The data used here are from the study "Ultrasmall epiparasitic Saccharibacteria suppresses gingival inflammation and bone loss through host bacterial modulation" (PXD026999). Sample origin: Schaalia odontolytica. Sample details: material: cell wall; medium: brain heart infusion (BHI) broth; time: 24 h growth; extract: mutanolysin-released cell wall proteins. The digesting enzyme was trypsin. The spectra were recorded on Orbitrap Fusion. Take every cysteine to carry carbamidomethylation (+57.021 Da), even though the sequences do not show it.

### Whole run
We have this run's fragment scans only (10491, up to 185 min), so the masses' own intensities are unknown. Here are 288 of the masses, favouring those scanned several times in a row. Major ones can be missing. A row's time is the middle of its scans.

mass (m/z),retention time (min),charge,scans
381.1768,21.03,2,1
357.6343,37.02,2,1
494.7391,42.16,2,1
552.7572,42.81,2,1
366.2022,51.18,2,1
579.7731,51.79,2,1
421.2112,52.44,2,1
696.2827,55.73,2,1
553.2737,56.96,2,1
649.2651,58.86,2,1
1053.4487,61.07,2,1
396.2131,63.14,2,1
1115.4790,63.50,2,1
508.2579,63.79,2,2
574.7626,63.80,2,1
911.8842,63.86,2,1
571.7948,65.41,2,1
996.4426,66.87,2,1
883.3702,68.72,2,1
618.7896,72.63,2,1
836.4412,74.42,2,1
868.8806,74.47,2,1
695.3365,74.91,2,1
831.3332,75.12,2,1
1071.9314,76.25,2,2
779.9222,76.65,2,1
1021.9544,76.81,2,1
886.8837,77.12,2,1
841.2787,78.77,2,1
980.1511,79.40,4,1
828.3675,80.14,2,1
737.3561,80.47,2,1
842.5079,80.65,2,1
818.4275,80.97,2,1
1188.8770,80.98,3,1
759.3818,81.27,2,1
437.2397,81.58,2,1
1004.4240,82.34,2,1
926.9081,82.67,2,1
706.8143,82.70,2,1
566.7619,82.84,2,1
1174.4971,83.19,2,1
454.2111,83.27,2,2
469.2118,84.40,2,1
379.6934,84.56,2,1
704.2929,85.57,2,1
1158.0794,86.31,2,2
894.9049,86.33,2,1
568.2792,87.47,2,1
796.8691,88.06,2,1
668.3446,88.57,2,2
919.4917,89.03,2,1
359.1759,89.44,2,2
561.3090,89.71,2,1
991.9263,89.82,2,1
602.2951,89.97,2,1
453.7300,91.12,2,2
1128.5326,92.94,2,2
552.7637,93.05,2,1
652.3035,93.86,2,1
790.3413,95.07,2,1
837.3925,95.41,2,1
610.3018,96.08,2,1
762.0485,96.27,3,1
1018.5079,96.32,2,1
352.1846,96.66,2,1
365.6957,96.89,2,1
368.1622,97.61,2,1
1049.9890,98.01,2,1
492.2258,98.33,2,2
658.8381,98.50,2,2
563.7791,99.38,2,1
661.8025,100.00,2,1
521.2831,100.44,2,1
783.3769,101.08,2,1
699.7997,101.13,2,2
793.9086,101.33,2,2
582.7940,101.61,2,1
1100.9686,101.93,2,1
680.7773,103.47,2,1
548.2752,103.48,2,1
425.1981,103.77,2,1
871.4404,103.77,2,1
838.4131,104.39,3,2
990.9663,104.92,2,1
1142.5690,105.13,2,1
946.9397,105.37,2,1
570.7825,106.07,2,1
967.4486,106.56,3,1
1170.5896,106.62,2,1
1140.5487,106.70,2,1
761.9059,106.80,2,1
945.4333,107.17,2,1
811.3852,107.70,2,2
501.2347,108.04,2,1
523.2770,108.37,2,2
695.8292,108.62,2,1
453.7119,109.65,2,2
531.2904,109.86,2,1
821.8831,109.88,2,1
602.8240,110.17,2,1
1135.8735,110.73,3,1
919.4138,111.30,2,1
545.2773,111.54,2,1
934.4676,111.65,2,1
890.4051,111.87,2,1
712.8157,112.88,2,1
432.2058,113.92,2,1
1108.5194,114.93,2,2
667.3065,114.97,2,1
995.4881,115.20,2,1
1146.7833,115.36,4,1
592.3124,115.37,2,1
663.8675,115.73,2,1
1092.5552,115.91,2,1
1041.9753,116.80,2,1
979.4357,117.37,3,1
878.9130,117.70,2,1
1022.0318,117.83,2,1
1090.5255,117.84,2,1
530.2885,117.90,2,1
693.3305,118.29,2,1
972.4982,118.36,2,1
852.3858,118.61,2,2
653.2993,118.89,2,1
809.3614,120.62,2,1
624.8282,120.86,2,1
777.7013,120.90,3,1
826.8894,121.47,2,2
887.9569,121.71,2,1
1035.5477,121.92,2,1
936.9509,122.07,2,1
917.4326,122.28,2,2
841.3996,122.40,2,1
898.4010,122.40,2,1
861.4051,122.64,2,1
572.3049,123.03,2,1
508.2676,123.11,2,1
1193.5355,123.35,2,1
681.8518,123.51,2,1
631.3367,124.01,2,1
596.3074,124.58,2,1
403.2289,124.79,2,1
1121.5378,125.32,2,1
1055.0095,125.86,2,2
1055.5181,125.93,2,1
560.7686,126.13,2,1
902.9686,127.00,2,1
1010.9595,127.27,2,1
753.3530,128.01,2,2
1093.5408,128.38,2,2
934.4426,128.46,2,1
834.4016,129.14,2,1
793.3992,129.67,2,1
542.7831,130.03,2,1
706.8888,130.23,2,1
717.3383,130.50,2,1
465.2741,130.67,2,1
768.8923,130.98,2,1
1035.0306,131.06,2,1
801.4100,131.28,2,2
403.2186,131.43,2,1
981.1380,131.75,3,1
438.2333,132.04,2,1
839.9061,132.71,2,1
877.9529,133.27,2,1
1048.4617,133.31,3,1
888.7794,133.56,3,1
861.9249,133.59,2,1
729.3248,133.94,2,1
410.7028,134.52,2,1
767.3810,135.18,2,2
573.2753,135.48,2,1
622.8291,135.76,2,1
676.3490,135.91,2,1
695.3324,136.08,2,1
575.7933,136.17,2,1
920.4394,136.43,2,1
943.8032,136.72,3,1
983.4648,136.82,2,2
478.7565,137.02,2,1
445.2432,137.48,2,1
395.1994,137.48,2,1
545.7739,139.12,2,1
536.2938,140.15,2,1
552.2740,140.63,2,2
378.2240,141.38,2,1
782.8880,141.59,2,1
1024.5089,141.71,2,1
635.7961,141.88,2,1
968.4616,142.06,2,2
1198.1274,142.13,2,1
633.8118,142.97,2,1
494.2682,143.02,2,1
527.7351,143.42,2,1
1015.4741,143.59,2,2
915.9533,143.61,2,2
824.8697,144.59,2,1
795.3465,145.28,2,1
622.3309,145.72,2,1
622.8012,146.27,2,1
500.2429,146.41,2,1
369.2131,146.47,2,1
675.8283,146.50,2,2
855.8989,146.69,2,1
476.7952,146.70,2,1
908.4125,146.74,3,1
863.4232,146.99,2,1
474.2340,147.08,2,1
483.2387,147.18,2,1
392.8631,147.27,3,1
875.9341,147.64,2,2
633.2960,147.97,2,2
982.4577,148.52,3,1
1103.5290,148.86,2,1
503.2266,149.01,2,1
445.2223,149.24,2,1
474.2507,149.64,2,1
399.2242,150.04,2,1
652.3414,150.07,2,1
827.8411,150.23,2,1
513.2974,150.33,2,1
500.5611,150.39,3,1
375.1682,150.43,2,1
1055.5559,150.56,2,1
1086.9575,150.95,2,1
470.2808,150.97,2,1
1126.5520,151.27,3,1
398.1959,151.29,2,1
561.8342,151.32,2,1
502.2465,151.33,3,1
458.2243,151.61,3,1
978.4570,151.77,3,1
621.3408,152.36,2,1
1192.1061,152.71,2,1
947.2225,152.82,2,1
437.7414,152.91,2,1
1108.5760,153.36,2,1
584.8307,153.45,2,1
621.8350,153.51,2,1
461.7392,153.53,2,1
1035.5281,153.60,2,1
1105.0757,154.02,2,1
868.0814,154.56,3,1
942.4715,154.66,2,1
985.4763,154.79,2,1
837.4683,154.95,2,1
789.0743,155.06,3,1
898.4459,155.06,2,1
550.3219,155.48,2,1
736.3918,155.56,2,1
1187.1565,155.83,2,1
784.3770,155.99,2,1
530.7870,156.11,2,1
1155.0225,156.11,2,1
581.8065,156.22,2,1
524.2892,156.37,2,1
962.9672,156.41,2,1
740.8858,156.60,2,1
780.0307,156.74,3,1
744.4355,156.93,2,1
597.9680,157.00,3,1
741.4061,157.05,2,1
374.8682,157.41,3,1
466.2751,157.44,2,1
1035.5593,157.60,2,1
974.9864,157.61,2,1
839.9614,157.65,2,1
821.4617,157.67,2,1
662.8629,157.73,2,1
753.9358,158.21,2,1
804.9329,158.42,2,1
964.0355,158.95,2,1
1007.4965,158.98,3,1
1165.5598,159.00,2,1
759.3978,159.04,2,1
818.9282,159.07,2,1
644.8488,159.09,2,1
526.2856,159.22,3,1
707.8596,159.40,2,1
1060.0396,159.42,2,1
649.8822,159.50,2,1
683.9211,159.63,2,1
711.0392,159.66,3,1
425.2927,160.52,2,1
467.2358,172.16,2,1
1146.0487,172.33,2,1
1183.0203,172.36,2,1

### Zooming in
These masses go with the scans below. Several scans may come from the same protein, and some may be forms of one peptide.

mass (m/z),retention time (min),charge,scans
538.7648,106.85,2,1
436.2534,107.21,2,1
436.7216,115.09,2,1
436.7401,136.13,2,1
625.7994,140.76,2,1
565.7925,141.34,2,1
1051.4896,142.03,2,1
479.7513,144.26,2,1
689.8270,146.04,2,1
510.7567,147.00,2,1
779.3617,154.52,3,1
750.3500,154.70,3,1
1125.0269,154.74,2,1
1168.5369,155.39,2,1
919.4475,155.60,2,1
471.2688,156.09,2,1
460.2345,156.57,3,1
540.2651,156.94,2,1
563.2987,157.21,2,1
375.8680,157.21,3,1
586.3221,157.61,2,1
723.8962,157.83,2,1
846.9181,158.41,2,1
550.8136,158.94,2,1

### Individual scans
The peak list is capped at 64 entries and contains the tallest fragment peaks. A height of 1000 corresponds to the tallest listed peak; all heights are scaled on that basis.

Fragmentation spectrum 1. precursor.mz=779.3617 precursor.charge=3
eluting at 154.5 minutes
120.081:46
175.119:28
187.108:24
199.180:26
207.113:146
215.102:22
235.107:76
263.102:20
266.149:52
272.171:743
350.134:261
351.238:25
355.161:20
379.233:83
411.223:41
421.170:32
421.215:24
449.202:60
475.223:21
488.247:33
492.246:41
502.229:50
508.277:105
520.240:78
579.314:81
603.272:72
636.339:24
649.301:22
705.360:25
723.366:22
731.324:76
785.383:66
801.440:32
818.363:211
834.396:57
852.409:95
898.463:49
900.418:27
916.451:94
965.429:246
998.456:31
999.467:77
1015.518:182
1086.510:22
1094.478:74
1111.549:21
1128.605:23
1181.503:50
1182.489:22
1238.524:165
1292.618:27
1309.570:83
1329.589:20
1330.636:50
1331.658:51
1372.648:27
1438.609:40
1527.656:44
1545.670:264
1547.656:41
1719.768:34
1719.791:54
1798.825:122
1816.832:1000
Match: SFDVAPPAIEAGSEFSQDTDPR
Est. probability: 0.99
Fragment assignments: 120.08 is imm F | 175.12 is y1+ | 187.11 is internal DV-CO | 207.11 is a2+ | 215.10 is internal DV | 235.11 is b2+ | 263.10 is internal FD | 266.15 is internal APP | 272.17 is y2+ | 350.13 is b3+ | 379.23 is internal PPAI | 411.22 is internal PAIE | 421.17 is internal GSEF | 449.20 is b4+ | 488.25 is y4+ | 492.25 is a5+ | 502.23 is b5-H2O+ | 508.28 is internal PPAIE | 520.24 is b5+ | 579.31 is internal PPAIEA | 603.27 is y5+ | 731.32 is y6+ | 785.38 is b8+ | 818.36 is y7+ | 898.46 is b9+ | 965.43 is y8+ | 1094.48 is y9+ | 1181.50 is y10+ | 1238.52 is y11+ | 1309.57 is y12+ | 1438.61 is y13+ | 1719.79 is y16+ | 1798.83 is y17-H2O+ | 1816.83 is y17+

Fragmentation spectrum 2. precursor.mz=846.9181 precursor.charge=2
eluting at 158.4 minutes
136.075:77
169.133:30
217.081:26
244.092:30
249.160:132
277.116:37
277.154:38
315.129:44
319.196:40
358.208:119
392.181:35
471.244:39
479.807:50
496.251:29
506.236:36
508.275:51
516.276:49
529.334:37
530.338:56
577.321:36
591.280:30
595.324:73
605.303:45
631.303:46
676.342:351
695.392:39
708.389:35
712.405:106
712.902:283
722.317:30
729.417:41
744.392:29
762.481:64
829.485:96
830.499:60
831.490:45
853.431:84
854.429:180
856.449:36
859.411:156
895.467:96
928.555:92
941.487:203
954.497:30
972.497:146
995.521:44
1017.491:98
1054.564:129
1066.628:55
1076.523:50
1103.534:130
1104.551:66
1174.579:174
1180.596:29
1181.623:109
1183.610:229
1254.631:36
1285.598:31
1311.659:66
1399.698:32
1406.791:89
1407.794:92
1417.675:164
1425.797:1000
Match: RSFDVAPPAIEAGSEF
Est. probability: 0.99
Fragment assignments: 277.12 is y2-H2O+ | 471.24 is b9++ | 506.24 is b4+ | 508.28 is internal PPAIE | 605.30 is b5+ | 676.34 is b6+ | 853.43 is b8-NH3+ | 941.49 is b9+ | 1017.49 is y10+ | 1054.56 is b10+ | 1183.61 is b11+ | 1254.63 is b12+ | 1311.66 is b13+

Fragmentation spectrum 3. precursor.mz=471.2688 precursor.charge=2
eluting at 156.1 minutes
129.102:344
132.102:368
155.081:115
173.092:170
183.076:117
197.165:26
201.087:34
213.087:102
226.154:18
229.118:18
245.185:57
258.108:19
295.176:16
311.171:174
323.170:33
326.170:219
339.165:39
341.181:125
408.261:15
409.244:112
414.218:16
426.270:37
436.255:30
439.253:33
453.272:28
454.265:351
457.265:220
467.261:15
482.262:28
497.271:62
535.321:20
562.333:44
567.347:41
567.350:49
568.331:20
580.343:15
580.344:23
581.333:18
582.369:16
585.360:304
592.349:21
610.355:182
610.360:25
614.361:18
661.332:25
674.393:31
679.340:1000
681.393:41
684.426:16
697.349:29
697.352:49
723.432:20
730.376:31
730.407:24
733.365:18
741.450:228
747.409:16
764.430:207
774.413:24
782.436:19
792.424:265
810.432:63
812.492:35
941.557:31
Match: EAGVKPDLL
Est. probability: 0.99
Fragment assignments: 132.10 is y1+ | 173.09 is a2+ | 183.08 is b2-H2O+ | 201.09 is b2+ | 213.09 is internal PD | 226.15 is internal KP | 229.12 is internal DL | 245.19 is y2+ | 258.11 is b3+ | 326.17 is internal PDL | 339.17 is b4-H2O+ | 341.18 is internal KPD | 439.25 is y4-H2O+ | 454.27 is internal KPDL | 457.27 is y4+ | 467.26 is b5-H2O+ | 567.35 is y5-H2O+ | 568.33 is y5-NH3+ | 585.36 is y5+ | 679.34 is b7-H2O+ | 684.43 is y6+ | 697.35 is b7+ | 741.45 is y7+ | 782.44 is a8+ | 792.42 is b8-H2O+ | 810.43 is b8+ | 812.49 is y8+

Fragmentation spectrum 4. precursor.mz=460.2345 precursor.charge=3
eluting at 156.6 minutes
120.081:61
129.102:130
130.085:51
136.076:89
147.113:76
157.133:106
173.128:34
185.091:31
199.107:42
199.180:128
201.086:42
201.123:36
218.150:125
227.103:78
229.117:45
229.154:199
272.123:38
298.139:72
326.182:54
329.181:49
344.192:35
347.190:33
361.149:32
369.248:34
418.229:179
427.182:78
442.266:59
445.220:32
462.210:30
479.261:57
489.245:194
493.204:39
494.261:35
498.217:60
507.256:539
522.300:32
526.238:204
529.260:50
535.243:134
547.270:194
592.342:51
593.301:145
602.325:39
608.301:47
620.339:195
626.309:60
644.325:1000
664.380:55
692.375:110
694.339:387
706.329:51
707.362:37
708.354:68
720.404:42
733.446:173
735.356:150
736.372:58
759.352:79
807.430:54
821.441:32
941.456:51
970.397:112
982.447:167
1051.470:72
Match: KGGTYLDPEAEAK
Est. probability: 0.99
Fragment assignments: 129.10 is y1-H2O+ | 130.09 is y1-NH3+ | 136.08 is imm Y | 147.11 is y1+ | 199.11 is internal PE-CO | 201.09 is internal EA | 201.12 is y2-NH3+ | 218.15 is y2+ | 227.10 is internal PE | 229.12 is internal LD | 272.12 is internal AEA | 298.14 is internal PEA | 326.18 is b4-H2O+ | 329.18 is y3-H2O+ | 344.19 is b4+ | 347.19 is y3+ | 418.23 is y4+ | 427.18 is internal PEAE | 479.26 is a5+ | 489.25 is b5-H2O+ | 498.22 is internal PEAEA | 507.26 is b5+ | 529.26 is y5-H2O+ | 547.27 is y5+ | 592.34 is a6+ | 602.33 is b6-H2O+ | 620.34 is b6+ | 626.31 is y6-H2O+ | 644.33 is y6+ | 759.35 is y7+

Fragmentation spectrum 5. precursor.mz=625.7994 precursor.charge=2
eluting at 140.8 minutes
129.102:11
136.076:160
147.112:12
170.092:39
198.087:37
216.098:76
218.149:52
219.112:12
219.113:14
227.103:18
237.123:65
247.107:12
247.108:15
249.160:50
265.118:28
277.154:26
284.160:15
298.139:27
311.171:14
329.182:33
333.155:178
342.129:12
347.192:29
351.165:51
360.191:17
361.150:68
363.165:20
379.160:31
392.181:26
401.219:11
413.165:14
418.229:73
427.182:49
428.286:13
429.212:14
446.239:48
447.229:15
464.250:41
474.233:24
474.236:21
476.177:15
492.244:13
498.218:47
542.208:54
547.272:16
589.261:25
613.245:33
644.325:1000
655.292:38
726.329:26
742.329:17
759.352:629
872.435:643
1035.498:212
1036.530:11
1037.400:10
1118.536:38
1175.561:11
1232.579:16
Relative to scan 4, the neutral mass is about 128.10 Da lighter. Recurring here: scan 4's y1+, y2+, y3+, y4+, y5+, y6+ and y7+. Moved by the same mass: scan 4's b4+ to 216.10 (b3+ here), b5+ to 379.16 (b4+ here), b6+ to 492.24 (b5+ here).
Match: GGTYLDPEAEAK
Est. probability: 0.99
Fragment assignments: 129.10 is y1-H2O+ | 136.08 is imm Y | 147.11 is y1+ | 198.09 is b3-H2O+ | 216.10 is b3+ | 218.15 is y2+ | 227.10 is internal PE | 237.12 is internal TY-CO | 247.11 is internal TY-H2O | 249.16 is internal YL-CO | 265.12 is internal TY | 277.15 is internal YL | 298.14 is internal PEA | 329.18 is y3-H2O+ | 342.13 is internal DPE | 347.19 is y3+ | 351.17 is a4+ | 361.15 is b4-H2O+ | 379.16 is b4+ | 392.18 is internal YLD | 413.17 is internal DPEA | 418.23 is y4+ | 427.18 is internal PEAE | 464.25 is a5+ | 474.24 is b5-H2O+ | 492.24 is b5+ | 498.22 is internal PEAEA | 547.27 is y5+ | 589.26 is b6-H2O+ | 644.33 is y6+ | 742.33 is y7-NH3+ | 759.35 is y7+ | 872.44 is y8+ | 1035.50 is y9+ | 1118.54 is y10-H2O+ | 1175.56 is y11-H2O+

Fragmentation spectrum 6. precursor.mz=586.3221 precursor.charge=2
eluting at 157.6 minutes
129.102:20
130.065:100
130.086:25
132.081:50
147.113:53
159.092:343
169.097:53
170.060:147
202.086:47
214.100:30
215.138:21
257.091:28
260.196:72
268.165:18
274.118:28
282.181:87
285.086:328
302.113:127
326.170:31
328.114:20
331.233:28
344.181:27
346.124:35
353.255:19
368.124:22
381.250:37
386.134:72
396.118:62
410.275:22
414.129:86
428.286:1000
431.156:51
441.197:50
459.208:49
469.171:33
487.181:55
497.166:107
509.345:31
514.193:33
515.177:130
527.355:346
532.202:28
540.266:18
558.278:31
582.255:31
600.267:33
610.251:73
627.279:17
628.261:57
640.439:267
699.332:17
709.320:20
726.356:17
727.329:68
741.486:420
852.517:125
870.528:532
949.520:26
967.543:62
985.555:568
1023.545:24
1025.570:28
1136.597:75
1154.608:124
Match: WDETIVPAIK
Est. probability: 0.99
Fragment assignments: 129.10 is y1-H2O+ | 130.09 is y1-NH3+ | 147.11 is y1+ | 159.09 is imm W | 169.10 is internal PA | 215.14 is internal TI | 260.20 is y2+ | 268.17 is internal VPA | 274.12 is a2+ | 282.18 is internal PAI | 302.11 is b2+ | 326.17 is internal ETI-H2O | 328.11 is internal DET-H2O | 331.23 is y3+ | 344.18 is internal ETI | 346.12 is internal DET | 381.25 is internal IVPA | 410.28 is y4-H2O+ | 428.29 is y4+ | 431.16 is b3+ | 459.21 is internal DETI | 514.19 is b4-H2O+ | 527.36 is y5+ | 532.20 is b4+ | 627.28 is b5-H2O+ | 640.44 is y6+ | 741.49 is y7+ | 852.52 is y8-H2O+ | 870.53 is y8+ | 967.54 is y9-H2O+ | 985.56 is y9+

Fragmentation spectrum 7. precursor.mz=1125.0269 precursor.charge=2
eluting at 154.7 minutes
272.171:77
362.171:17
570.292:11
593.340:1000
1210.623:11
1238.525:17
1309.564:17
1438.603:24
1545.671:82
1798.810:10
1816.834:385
Relative to scan 1, this peptide measures about 87.02 Da lighter. Shared peaks include that scan's y2+, y11+, y12+, y13+ and y17+. Moved by the same mass: scan 1's b4+ to 362.17 (b3+ here).
Match: FDVAPPAIEAGSEFSQDTDPR
Est. probability: 0.90
Fragment assignments: 272.17 is y2+ | 362.17 is b3+ | 1238.53 is y11+ | 1309.56 is y12+ | 1438.60 is y13+ | 1798.81 is y17-H2O+ | 1816.83 is y17+

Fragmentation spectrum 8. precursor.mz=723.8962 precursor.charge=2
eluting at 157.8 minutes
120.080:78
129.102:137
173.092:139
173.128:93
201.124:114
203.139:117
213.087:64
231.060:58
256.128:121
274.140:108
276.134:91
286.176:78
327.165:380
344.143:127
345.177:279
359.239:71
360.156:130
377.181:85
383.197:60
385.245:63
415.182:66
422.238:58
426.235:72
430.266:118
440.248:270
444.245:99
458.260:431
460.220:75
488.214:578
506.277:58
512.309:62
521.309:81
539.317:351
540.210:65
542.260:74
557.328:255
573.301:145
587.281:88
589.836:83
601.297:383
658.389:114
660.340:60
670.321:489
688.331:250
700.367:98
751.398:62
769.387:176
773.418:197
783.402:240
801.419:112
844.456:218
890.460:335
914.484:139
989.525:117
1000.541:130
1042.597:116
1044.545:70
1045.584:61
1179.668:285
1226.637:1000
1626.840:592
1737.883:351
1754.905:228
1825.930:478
Match: TATAIVPDFQLSLA
Est. probability: 0.99
Fragment assignments: 120.08 is imm F | 173.09 is b2+ | 203.14 is y2+ | 256.13 is b3-H2O+ | 274.14 is b3+ | 286.18 is internal TAI | 327.17 is b4-H2O+ | 345.18 is b4+ | 360.16 is internal PDF | 385.25 is y4-H2O+ | 430.27 is a5+ | 440.25 is b5-H2O+ | 458.26 is b5+ | 488.21 is internal PDFQ | 539.32 is b6-H2O+ | 557.33 is b6+ | 601.30 is internal PDFQL | 688.33 is internal PDFQLS | 751.40 is b8-H2O+ | 890.46 is y8+ | 989.53 is y9+ | 1226.64 is b12-H2O+

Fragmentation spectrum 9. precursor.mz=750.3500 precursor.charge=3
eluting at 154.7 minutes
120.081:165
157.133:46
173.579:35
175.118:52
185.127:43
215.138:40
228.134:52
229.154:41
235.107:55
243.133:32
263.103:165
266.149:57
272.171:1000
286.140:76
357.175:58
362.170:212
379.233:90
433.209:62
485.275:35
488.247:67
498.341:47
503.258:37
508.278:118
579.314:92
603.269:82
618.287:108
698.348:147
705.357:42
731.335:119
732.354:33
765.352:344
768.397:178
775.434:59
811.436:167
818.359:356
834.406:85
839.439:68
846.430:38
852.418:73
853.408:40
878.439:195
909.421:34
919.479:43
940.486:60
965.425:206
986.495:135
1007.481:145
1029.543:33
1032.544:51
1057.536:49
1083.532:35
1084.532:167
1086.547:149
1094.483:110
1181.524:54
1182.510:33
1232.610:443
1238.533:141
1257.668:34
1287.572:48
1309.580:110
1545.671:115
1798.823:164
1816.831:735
Same neutral mass as scan 7, at another charge and at about the same time. Shared peaks include scan 7's b3+, y2+, y11+, y12+ and y17+.
Match: FDVAPPAIEAGSEFSQDTDPR
Est. probability: 0.99
Fragment assignments: 120.08 is imm F | 157.13 is internal AI-CO | 175.12 is y1+ | 185.13 is internal AI | 215.14 is internal IE-CO | 235.11 is a2+ | 243.13 is internal IE | 263.10 is b2+ | 266.15 is internal APP | 272.17 is y2+ | 286.14 is internal DVA | 362.17 is b3+ | 379.23 is internal PPAI | 433.21 is b4+ | 488.25 is y4+ | 508.28 is internal PPAIE | 579.31 is internal PPAIEA | 603.27 is y5+ | 698.35 is b7+ | 731.34 is y6+ | 811.44 is b8+ | 818.36 is y7+ | 940.49 is b9+ | 965.43 is y8+ | 1094.48 is y9+ | 1181.52 is y10+ | 1238.53 is y11+ | 1309.58 is y12+ | 1798.82 is y17-H2O+ | 1816.83 is y17+

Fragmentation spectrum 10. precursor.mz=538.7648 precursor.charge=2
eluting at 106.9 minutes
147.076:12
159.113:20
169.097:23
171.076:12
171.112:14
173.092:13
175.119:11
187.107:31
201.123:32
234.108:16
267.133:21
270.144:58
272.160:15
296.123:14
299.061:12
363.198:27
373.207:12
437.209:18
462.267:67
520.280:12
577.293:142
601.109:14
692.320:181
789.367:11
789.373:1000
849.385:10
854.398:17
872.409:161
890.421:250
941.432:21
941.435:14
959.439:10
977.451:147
Match: VSTPDDVTSR
Est. probability: 0.99
Fragment assignments: 159.11 is a2+ | 169.10 is b2-H2O+ | 175.12 is y1+ | 187.11 is b2+ | 201.12 is internal VT | 270.14 is b3-H2O+ | 363.20 is y3+ | 462.27 is y4+ | 577.29 is y5+ | 692.32 is y6+ | 789.37 is y7+ | 872.41 is y8-H2O+ | 890.42 is y8+ | 959.44 is y9-H2O+ | 977.45 is y9+

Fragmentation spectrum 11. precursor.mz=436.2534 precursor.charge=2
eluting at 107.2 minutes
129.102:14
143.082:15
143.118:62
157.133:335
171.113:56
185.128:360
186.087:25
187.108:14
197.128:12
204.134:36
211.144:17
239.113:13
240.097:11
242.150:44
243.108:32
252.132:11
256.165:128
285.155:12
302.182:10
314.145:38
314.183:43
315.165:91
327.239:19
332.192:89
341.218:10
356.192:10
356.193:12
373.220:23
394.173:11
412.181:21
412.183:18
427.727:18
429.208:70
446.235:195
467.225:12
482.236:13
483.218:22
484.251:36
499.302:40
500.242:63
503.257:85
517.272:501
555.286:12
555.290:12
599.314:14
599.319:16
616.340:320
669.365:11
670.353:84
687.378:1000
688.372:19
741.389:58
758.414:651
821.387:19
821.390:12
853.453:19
Match: IAAVANQGK
Est. probability: 0.99
Fragment assignments: 129.10 is y1-H2O+ | 143.08 is internal AA | 143.12 is internal AV-CO | 157.13 is a2+ | 171.11 is internal AV | 185.13 is b2+ | 186.09 is internal AN | 187.11 is y2-NH3+ | 204.13 is y2+ | 242.15 is internal AAV | 243.11 is internal NQ | 256.17 is b3+ | 285.16 is internal VAN | 314.15 is internal ANQ | 314.18 is y3-H2O+ | 315.17 is y3-NH3+ | 332.19 is y3+ | 356.19 is internal AVAN | 429.21 is y4-NH3+ | 446.24 is y4+ | 500.24 is y5-NH3+ | 517.27 is y5+ | 599.31 is y6-NH3+ | 616.34 is y6+ | 670.35 is y7-NH3+ | 687.38 is y7+ | 741.39 is y8-NH3+ | 758.41 is y8+

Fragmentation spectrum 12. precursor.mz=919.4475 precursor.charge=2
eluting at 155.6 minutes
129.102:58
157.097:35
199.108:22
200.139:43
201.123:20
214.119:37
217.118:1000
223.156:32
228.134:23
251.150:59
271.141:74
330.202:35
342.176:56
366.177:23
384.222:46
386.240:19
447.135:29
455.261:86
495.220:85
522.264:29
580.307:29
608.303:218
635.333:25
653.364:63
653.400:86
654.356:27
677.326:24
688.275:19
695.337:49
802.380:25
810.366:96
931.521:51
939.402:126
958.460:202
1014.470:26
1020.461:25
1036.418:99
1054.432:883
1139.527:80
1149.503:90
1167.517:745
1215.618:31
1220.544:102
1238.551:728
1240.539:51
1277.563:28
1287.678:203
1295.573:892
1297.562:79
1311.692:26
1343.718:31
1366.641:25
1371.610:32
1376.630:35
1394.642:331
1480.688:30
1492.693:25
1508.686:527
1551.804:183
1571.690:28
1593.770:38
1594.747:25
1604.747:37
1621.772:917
Match: HLDEISDEDIAGVNIPT
Est. probability: 0.99
Fragment assignments: 129.10 is internal GV-CO | 157.10 is internal GV | 199.11 is y2-H2O+ | 200.14 is internal NI-CO | 201.12 is internal IS | 214.12 is internal VN | 217.12 is y2+ | 223.16 is a2+ | 228.13 is internal NI | 251.15 is b2+ | 271.14 is internal GVN | 330.20 is y3+ | 342.18 is internal AGVN | 366.18 is b3+ | 384.22 is internal GVNI | 447.14 is internal SDED | 495.22 is b4+ | 580.31 is a5+ | 608.30 is b5+ | 653.36 is y7-H2O+ | 677.33 is b6-H2O+ | 695.34 is b6+ | 802.38 is b15-H2O++ | 810.37 is b7+ | 939.40 is b8+ | 1036.42 is b9-H2O+ | 1054.43 is b9+ | 1139.53 is a10+ | 1149.50 is b10-H2O+ | 1167.52 is b10+ | 1220.54 is b11-H2O+ | 1238.55 is b11+ | 1277.56 is b12-H2O+ | 1295.57 is b12+ | 1366.64 is a13+ | 1376.63 is b13-H2O+ | 1394.64 is b13+ | 1480.69 is a14+ | 1508.69 is b14+ | 1593.77 is a15+ | 1604.75 is b15-NH3+ | 1621.77 is b15+

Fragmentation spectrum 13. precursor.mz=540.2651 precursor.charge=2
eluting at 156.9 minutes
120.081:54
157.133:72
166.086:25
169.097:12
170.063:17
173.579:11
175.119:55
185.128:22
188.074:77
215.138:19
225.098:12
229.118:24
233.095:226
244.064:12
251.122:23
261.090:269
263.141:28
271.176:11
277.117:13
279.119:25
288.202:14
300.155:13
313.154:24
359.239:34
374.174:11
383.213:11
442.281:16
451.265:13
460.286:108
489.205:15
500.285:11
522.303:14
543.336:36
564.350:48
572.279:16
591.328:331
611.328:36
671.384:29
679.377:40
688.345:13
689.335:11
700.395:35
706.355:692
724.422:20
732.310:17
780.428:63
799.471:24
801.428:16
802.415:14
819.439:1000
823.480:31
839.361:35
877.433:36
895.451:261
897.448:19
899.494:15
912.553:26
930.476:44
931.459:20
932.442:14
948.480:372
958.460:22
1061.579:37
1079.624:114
Match: MEIDMTALR
Est. probability: 0.99
Fragment assignments: 157.13 is internal AL-CO | 175.12 is y1+ | 185.13 is internal AL | 229.12 is internal ID | 233.10 is a2+ | 261.09 is b2+ | 271.18 is y2-NH3+ | 288.20 is y2+ | 359.24 is y3+ | 374.17 is b3+ | 442.28 is y4-H2O+ | 460.29 is y4+ | 489.21 is b4+ | 591.33 is y5+ | 688.35 is y6-H2O+ | 706.36 is y6+ | 801.43 is y7-H2O+ | 802.42 is y7-NH3+ | 819.44 is y7+ | 930.48 is y8-H2O+ | 931.46 is y8-NH3+ | 948.48 is y8+

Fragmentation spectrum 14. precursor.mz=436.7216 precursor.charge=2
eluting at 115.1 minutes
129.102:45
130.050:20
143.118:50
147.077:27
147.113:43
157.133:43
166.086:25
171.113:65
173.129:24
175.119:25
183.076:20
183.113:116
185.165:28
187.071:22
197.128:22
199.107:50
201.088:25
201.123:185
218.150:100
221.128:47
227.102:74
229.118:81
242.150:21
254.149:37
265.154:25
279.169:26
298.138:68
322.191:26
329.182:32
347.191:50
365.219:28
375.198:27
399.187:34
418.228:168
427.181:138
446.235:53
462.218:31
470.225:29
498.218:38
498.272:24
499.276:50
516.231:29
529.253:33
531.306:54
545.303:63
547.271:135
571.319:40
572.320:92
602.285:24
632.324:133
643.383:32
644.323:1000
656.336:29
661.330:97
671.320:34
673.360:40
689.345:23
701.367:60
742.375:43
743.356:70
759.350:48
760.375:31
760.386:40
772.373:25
Against scan 5, the neutral mass is about 378.16 Da lighter. Recurring here: that scan's y1+, y2+, y3+, y4+, y5+, y6+ and y7+.
Match: LDPEAEAK
Est. probability: 0.99
Fragment assignments: 129.10 is y1-H2O+ | 147.11 is y1+ | 183.08 is internal EA-H2O | 199.11 is internal PE-CO | 201.09 is internal EA | 201.12 is a2+ | 218.15 is y2+ | 227.10 is internal PE | 229.12 is b2+ | 298.14 is internal PEA | 329.18 is y3-H2O+ | 347.19 is y3+ | 418.23 is y4+ | 427.18 is internal PEAE | 498.22 is internal PEAEA | 547.27 is y5+ | 644.32 is y6+ | 759.35 is y7+

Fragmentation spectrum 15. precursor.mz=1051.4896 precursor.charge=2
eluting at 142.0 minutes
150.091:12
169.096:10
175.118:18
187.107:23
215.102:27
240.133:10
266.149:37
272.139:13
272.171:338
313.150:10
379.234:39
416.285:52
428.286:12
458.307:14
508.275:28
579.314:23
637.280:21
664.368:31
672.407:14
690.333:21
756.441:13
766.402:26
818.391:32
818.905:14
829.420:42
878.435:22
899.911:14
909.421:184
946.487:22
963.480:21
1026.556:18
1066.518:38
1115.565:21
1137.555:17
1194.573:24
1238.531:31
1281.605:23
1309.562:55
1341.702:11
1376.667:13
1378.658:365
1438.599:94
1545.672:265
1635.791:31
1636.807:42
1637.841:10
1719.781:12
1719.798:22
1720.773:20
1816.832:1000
Compared with scan 9, the neutral mass is about 147.06 Da lighter. The peaks in common include that scan's y1+, y2+, y11+, y12+ and y17+. Shifted by that mass: scan 9's b3+ to 215.10 (b2+ here), b8+ to 664.37 (b7+ here).
Match: DVAPPAIEAGSEFSQDTDPR
Est. probability: 0.90
Fragment assignments: 169.10 is internal AP | 175.12 is y1+ | 187.11 is a2+ | 215.10 is b2+ | 266.15 is internal APP | 272.17 is y2+ | 379.23 is internal PPAI | 508.28 is internal PPAIE | 579.31 is internal PPAIEA | 664.37 is b7+ | 899.91 is y17-H2O++ | 1238.53 is y11+ | 1309.56 is y12+ | 1438.60 is y13+ | 1719.78 is y16+ | 1720.77 is y16+ isotope | 1816.83 is y17+

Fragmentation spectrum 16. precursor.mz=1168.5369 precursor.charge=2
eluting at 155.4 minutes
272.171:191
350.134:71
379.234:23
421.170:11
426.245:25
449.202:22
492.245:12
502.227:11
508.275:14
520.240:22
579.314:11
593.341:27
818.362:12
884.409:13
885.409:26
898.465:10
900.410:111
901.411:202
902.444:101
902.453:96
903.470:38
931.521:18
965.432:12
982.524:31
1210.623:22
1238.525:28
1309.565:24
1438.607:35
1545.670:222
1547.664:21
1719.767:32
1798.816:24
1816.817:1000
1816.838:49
The same neutral mass as scan 1, in a different charge state. Recurring here: that scan's y2+, y7+, y8+, y11+, y12+, y13+, y16+ and y17+.
Match: SFDVAPPAIEAGSEFSQDTDPR
Est. probability: 0.90
Fragment assignments: 272.17 is y2+ | 350.13 is b3+ | 379.23 is internal PPAI | 421.17 is internal GSEF | 449.20 is b4+ | 492.25 is a5+ | 502.23 is b5-H2O+ | 508.28 is internal PPAIE | 520.24 is b5+ | 579.31 is internal PPAIEA | 818.36 is y7+ | 898.47 is b9+ | 900.41 is y17-NH3++ | 965.43 is y8+ | 1238.53 is y11+ | 1309.57 is y12+ | 1438.61 is y13+ | 1719.77 is y16+ | 1798.82 is y17-H2O+ | 1816.84 is y17+

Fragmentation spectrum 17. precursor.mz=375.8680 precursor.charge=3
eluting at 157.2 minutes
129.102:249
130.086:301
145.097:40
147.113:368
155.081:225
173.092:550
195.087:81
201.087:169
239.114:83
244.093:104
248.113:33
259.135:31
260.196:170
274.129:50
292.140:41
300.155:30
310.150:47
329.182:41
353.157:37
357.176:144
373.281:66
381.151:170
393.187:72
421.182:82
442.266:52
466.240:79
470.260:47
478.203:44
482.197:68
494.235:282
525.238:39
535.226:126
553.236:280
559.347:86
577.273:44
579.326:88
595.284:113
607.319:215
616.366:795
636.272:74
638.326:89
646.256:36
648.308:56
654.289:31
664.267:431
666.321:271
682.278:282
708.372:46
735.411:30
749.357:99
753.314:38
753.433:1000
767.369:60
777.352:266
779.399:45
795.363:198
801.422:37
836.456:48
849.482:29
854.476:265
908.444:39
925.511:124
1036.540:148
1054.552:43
Match: AEATHGGELLK
Est. probability: 0.99
Fragment assignments: 129.10 is y1-H2O+ | 130.09 is y1-NH3+ | 147.11 is y1+ | 173.09 is a2+ | 195.09 is internal HG | 201.09 is b2+ | 239.11 is internal TH | 244.09 is internal GGE | 260.20 is y2+ | 292.14 is internal ATH-H2O | 300.16 is internal GEL | 310.15 is internal ATH | 353.16 is internal THGG | 357.18 is internal GGEL | 373.28 is y3+ | 381.15 is internal HGGE | 559.35 is y5+ | 616.37 is y6+ | 735.41 is y7-H2O+ | 753.31 is b8+ | 836.46 is y8-H2O+ | 854.48 is y8+ | 925.51 is y9+ | 1036.54 is y10-H2O+ | 1054.55 is y10+

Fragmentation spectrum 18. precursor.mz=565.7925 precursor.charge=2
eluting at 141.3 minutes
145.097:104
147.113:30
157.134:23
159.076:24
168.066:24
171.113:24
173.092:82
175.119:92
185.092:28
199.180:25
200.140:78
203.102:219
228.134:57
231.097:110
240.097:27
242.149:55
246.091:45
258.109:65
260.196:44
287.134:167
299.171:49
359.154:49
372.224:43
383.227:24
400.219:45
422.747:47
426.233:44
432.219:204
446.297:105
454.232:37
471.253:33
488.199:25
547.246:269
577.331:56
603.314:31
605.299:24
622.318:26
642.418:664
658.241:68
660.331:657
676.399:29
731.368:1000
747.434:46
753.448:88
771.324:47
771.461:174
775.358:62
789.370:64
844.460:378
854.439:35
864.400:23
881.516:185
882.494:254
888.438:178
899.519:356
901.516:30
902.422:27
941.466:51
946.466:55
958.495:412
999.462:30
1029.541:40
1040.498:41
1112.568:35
Match: TANLALDAADR
Est. probability: 0.99
Fragment assignments: 145.10 is a2+ | 173.09 is b2+ | 175.12 is y1+ | 200.14 is internal NL-CO | 228.13 is internal NL | 258.11 is internal DAA | 287.13 is b3+ | 299.17 is internal ANL | 372.22 is a4+ | 400.22 is b4+ | 432.22 is y4+ | 454.23 is b5-NH3+ | 471.25 is b5+ | 547.25 is y5+ | 660.33 is y6+ | 731.37 is y7+ | 941.47 is y9-NH3+ | 958.50 is y9+

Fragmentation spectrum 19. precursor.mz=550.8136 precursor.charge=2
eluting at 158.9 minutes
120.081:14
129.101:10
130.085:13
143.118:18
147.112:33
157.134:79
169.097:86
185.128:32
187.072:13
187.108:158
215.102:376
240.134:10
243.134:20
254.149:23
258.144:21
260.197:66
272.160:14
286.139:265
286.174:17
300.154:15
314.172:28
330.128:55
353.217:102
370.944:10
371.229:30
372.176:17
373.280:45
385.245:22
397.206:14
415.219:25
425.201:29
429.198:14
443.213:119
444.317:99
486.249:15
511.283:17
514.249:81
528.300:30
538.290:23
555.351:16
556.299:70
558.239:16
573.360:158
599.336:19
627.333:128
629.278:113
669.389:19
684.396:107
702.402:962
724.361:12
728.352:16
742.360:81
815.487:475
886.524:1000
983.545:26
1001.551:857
Match: VDAIEEALLK
Est. probability: 0.99
Fragment assignments: 129.10 is y1-H2O+ | 130.09 is y1-NH3+ | 147.11 is y1+ | 157.13 is internal AI-CO | 185.13 is internal AI | 187.07 is internal DA | 187.11 is a2+ | 215.10 is b2+ | 243.13 is internal IE | 258.14 is a3+ | 260.20 is y2+ | 286.14 is b3+ | 300.15 is internal DAI | 314.17 is internal AIE | 330.13 is internal EEA | 372.18 is internal IEE | 373.28 is y3+ | 429.20 is internal DAIE | 443.21 is internal AIEE | 444.32 is y4+ | 555.35 is y5-H2O+ | 573.36 is y5+ | 684.40 is y6-H2O+ | 702.40 is y6+ | 728.35 is b7+ | 815.49 is y7+ | 886.52 is y8+ | 983.55 is y9-H2O+ | 1001.55 is y9+

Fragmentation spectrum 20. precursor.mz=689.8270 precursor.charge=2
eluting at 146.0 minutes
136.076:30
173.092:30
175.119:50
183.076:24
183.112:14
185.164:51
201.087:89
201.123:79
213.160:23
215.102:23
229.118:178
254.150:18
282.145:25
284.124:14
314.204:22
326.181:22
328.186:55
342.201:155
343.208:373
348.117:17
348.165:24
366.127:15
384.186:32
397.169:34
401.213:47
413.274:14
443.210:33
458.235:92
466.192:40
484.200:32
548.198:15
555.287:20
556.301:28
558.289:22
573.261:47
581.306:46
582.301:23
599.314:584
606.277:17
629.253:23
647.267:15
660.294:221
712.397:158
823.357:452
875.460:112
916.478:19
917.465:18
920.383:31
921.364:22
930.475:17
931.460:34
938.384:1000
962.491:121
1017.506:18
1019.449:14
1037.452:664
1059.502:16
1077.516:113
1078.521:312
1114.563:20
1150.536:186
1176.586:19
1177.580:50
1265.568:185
Match: IDIVDYSDDPAR
Est. probability: 0.99
Fragment assignments: 136.08 is imm Y | 175.12 is y1+ | 185.16 is internal IV-CO | 201.12 is a2+ | 213.16 is internal IV | 215.10 is internal VD | 229.12 is b2+ | 284.12 is internal DPA | 314.20 is a3+ | 326.18 is y3-NH3+ | 328.19 is internal DIV | 342.20 is b3+ | 343.21 is y3+ | 348.12 is internal DYS-H2O | 366.13 is internal DYS | 443.21 is internal DIVD | 458.24 is y4+ | 556.30 is b5+ | 573.26 is y5+ | 660.29 is y6+ | 823.36 is y7+ | 921.36 is y8-NH3+ | 938.38 is y8+ | 1019.45 is y9-H2O+ | 1037.45 is y9+ | 1150.54 is y10+ | 1265.57 is y11+

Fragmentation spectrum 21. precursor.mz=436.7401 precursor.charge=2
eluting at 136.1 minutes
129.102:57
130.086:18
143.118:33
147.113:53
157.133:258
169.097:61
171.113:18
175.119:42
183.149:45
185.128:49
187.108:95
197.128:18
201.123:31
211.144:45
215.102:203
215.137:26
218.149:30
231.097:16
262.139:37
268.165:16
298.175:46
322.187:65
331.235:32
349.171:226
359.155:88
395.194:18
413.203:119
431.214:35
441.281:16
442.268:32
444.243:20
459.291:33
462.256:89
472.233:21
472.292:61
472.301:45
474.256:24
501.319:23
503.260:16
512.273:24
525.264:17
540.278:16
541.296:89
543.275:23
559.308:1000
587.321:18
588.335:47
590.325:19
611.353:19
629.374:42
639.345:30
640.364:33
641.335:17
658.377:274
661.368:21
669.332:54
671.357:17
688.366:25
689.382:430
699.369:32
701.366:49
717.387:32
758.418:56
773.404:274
Match: VDVPLSDK
Est. probability: 0.99
Fragment assignments: 129.10 is y1-H2O+ | 130.09 is y1-NH3+ | 147.11 is y1+ | 183.15 is internal PL-CO | 187.11 is a2+ | 197.13 is internal VP | 201.12 is internal LS | 211.14 is internal PL | 215.10 is b2+ | 262.14 is y2+ | 298.18 is internal PLS | 349.17 is y3+ | 413.20 is internal PLSD | 444.24 is y4-H2O+ | 462.26 is y4+ | 541.30 is y5-H2O+ | 559.31 is y5+ | 640.36 is y6-H2O+ | 658.38 is y6+ | 773.40 is y7+

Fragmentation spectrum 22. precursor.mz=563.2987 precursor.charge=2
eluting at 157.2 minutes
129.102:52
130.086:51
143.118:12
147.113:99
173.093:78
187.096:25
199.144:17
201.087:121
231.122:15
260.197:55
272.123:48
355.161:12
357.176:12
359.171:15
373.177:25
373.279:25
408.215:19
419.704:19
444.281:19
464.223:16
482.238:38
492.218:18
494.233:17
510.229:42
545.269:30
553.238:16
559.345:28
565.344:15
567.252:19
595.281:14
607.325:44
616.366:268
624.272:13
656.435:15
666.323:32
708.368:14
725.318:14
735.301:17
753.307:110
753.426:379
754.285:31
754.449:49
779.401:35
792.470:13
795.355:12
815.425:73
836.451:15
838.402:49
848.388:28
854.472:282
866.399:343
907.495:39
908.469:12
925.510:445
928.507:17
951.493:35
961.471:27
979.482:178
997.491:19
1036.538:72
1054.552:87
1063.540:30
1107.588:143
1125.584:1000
The same neutral mass as scan 17, at another charge and at about the same time. The peaks in common include that scan's y1+, y2+, y3+, y5+, y6+, y8+, y9+ and y10+.
Match: AEATHGGELLK
Est. probability: 0.99
Fragment assignments: 129.10 is y1-H2O+ | 130.09 is y1-NH3+ | 147.11 is y1+ | 173.09 is a2+ | 201.09 is b2+ | 260.20 is y2+ | 272.12 is b3+ | 355.16 is b4-H2O+ | 357.18 is internal GGEL | 373.28 is y3+ | 482.24 is a5+ | 492.22 is b5-H2O+ | 510.23 is b5+ | 559.35 is y5+ | 567.25 is b6+ | 616.37 is y6+ | 624.27 is b7+ | 735.30 is b8-H2O+ | 753.43 is y7+ | 838.40 is a9+ | 848.39 is b9-H2O+ | 854.47 is y8+ | 866.40 is b9+ | 907.50 is y9-H2O+ | 925.51 is y9+ | 951.49 is a10+ | 961.47 is b10-H2O+ | 979.48 is b10+ | 1036.54 is y10-H2O+ | 1054.55 is y10+ | 1125.58 is precursor+

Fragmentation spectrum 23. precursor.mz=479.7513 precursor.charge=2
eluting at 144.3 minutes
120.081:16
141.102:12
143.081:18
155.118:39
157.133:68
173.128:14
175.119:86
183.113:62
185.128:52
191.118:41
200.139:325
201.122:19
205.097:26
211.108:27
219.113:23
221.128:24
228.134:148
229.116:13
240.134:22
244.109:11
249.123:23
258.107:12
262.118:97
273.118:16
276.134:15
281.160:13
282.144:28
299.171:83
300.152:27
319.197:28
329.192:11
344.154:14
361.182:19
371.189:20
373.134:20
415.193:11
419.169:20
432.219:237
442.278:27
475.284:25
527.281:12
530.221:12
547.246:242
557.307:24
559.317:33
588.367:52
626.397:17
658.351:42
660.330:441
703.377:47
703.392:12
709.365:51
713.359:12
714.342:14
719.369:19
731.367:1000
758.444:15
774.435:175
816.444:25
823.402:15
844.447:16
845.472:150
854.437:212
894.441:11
Relative to scan 18, the neutral mass is about 172.08 Da lighter. The peaks in common include that scan's y1+, y4+, y5+, y6+ and y7+. Moved by the same mass: scan 18's b4+ to 228.13 (b2+ here), b5+ to 299.17 (b3+ here).
Match: NLALDAADR
Est. probability: 0.99
Fragment assignments: 143.08 is internal AA | 157.13 is internal LA-CO | 175.12 is y1+ | 185.13 is internal LA | 200.14 is a2+ | 201.12 is internal LD-CO | 211.11 is b2-NH3+ | 228.13 is b2+ | 229.12 is internal LD | 258.11 is internal DAA | 273.12 is y2-NH3+ | 281.16 is b3-H2O+ | 282.14 is b3-NH3+ | 299.17 is b3+ | 300.15 is internal ALD | 344.15 is y3-NH3+ | 361.18 is y3+ | 371.19 is internal ALDA | 373.13 is internal DAAD | 415.19 is y4-NH3+ | 432.22 is y4+ | 527.28 is b5+ | 530.22 is y5-NH3+ | 547.25 is y5+ | 660.33 is y6+ | 713.36 is y7-H2O+ | 714.34 is y7-NH3+ | 731.37 is y7+ | 844.45 is y8+

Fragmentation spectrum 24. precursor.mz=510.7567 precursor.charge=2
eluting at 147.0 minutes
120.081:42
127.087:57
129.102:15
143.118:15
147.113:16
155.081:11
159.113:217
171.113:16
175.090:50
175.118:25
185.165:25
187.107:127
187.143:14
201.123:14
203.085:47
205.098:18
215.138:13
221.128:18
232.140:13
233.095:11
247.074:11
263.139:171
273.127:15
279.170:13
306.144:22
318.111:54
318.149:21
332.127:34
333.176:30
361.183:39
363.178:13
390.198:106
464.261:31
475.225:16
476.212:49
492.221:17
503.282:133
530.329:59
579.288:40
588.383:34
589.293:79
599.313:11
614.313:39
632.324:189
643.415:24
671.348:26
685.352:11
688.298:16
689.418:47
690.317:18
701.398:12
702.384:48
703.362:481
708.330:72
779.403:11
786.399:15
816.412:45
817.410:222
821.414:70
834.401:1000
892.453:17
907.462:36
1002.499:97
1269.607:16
Match: SVMAELGGEK
Est. probability: 0.99
Fragment assignments: 129.10 is y1-H2O+ | 143.12 is internal LG-CO | 147.11 is y1+ | 159.11 is a2+ | 171.11 is internal LG | 175.09 is internal MA-CO | 187.11 is b2+ | 203.09 is internal MA | 318.15 is b3+ | 332.13 is internal MAE | 333.18 is y3+ | 390.20 is y4+ | 503.28 is y5+ | 614.31 is y6-H2O+ | 632.32 is y6+ | 685.35 is y7-H2O+ | 703.36 is y7+ | 834.40 is y8+

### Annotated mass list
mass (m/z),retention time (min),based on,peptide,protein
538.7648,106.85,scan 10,VSTPDDVTSR,nusA
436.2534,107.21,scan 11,IAAVANQGK,gpmA
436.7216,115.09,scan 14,LDPEAEAK,gpmA
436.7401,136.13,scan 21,VDVPLSDK,gpmA
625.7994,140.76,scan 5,GGTYLDPEAEAK,gpmA
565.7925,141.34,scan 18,TANLALDAADR,gpmA
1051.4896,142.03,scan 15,DVAPPAIEAGSEFSQDTDPR,gpmA
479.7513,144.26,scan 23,NLALDAADR,gpmA
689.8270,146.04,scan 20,IDIVDYSDDPAR,nusA
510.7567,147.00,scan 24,SVMAELGGEK,nusA
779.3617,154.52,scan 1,SFDVAPPAIEAGSEFSQDTDPR,gpmA
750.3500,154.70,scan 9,FDVAPPAIEAGSEFSQDTDPR,gpmA
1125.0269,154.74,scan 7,FDVAPPAIEAGSEFSQDTDPR,gpmA
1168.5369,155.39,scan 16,SFDVAPPAIEAGSEFSQDTDPR,gpmA
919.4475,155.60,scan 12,HLDEISDEDIAGVNIPT,gpmA
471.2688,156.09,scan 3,EAGVKPDLL,gpmA
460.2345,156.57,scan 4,KGGTYLDPEAEAK,gpmA
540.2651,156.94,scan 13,MEIDMTALR,nusA
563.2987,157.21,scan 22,AEATHGGELLK,gpmA
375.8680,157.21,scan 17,AEATHGGELLK,gpmA
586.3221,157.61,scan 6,WDETIVPAIK,gpmA
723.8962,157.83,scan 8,TATAIVPDFQLSLA,nusA
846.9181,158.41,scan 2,RSFDVAPPAIEAGSEF,gpmA
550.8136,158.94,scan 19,VDAIEEALLK,nusA

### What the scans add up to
- Scans 1, 2, 3, 4, 5, 6, 7, 9, 11, 12, 14, 15, 16, 17, 18, 21, 22 and 23: 15 peptides of 2,3-bisphosphoglycerate-dependent phosphoglycerate mutase (gpmA, A0A0V8RZJ7). These scans cover residues 25-32, 35-54, 65-75, 116-138, 161-170, 190-206 and 224-245 of its 245 residues.
- Scans 8, 10, 13, 19, 20 and 24: 6 peptides of Transcription termination/antitermination protein NusA (nusA, A0A2I1HZZ4). These scans cover residues 1-9, 23-32, 239-260, 283-296 and 332-341 of its 342 residues.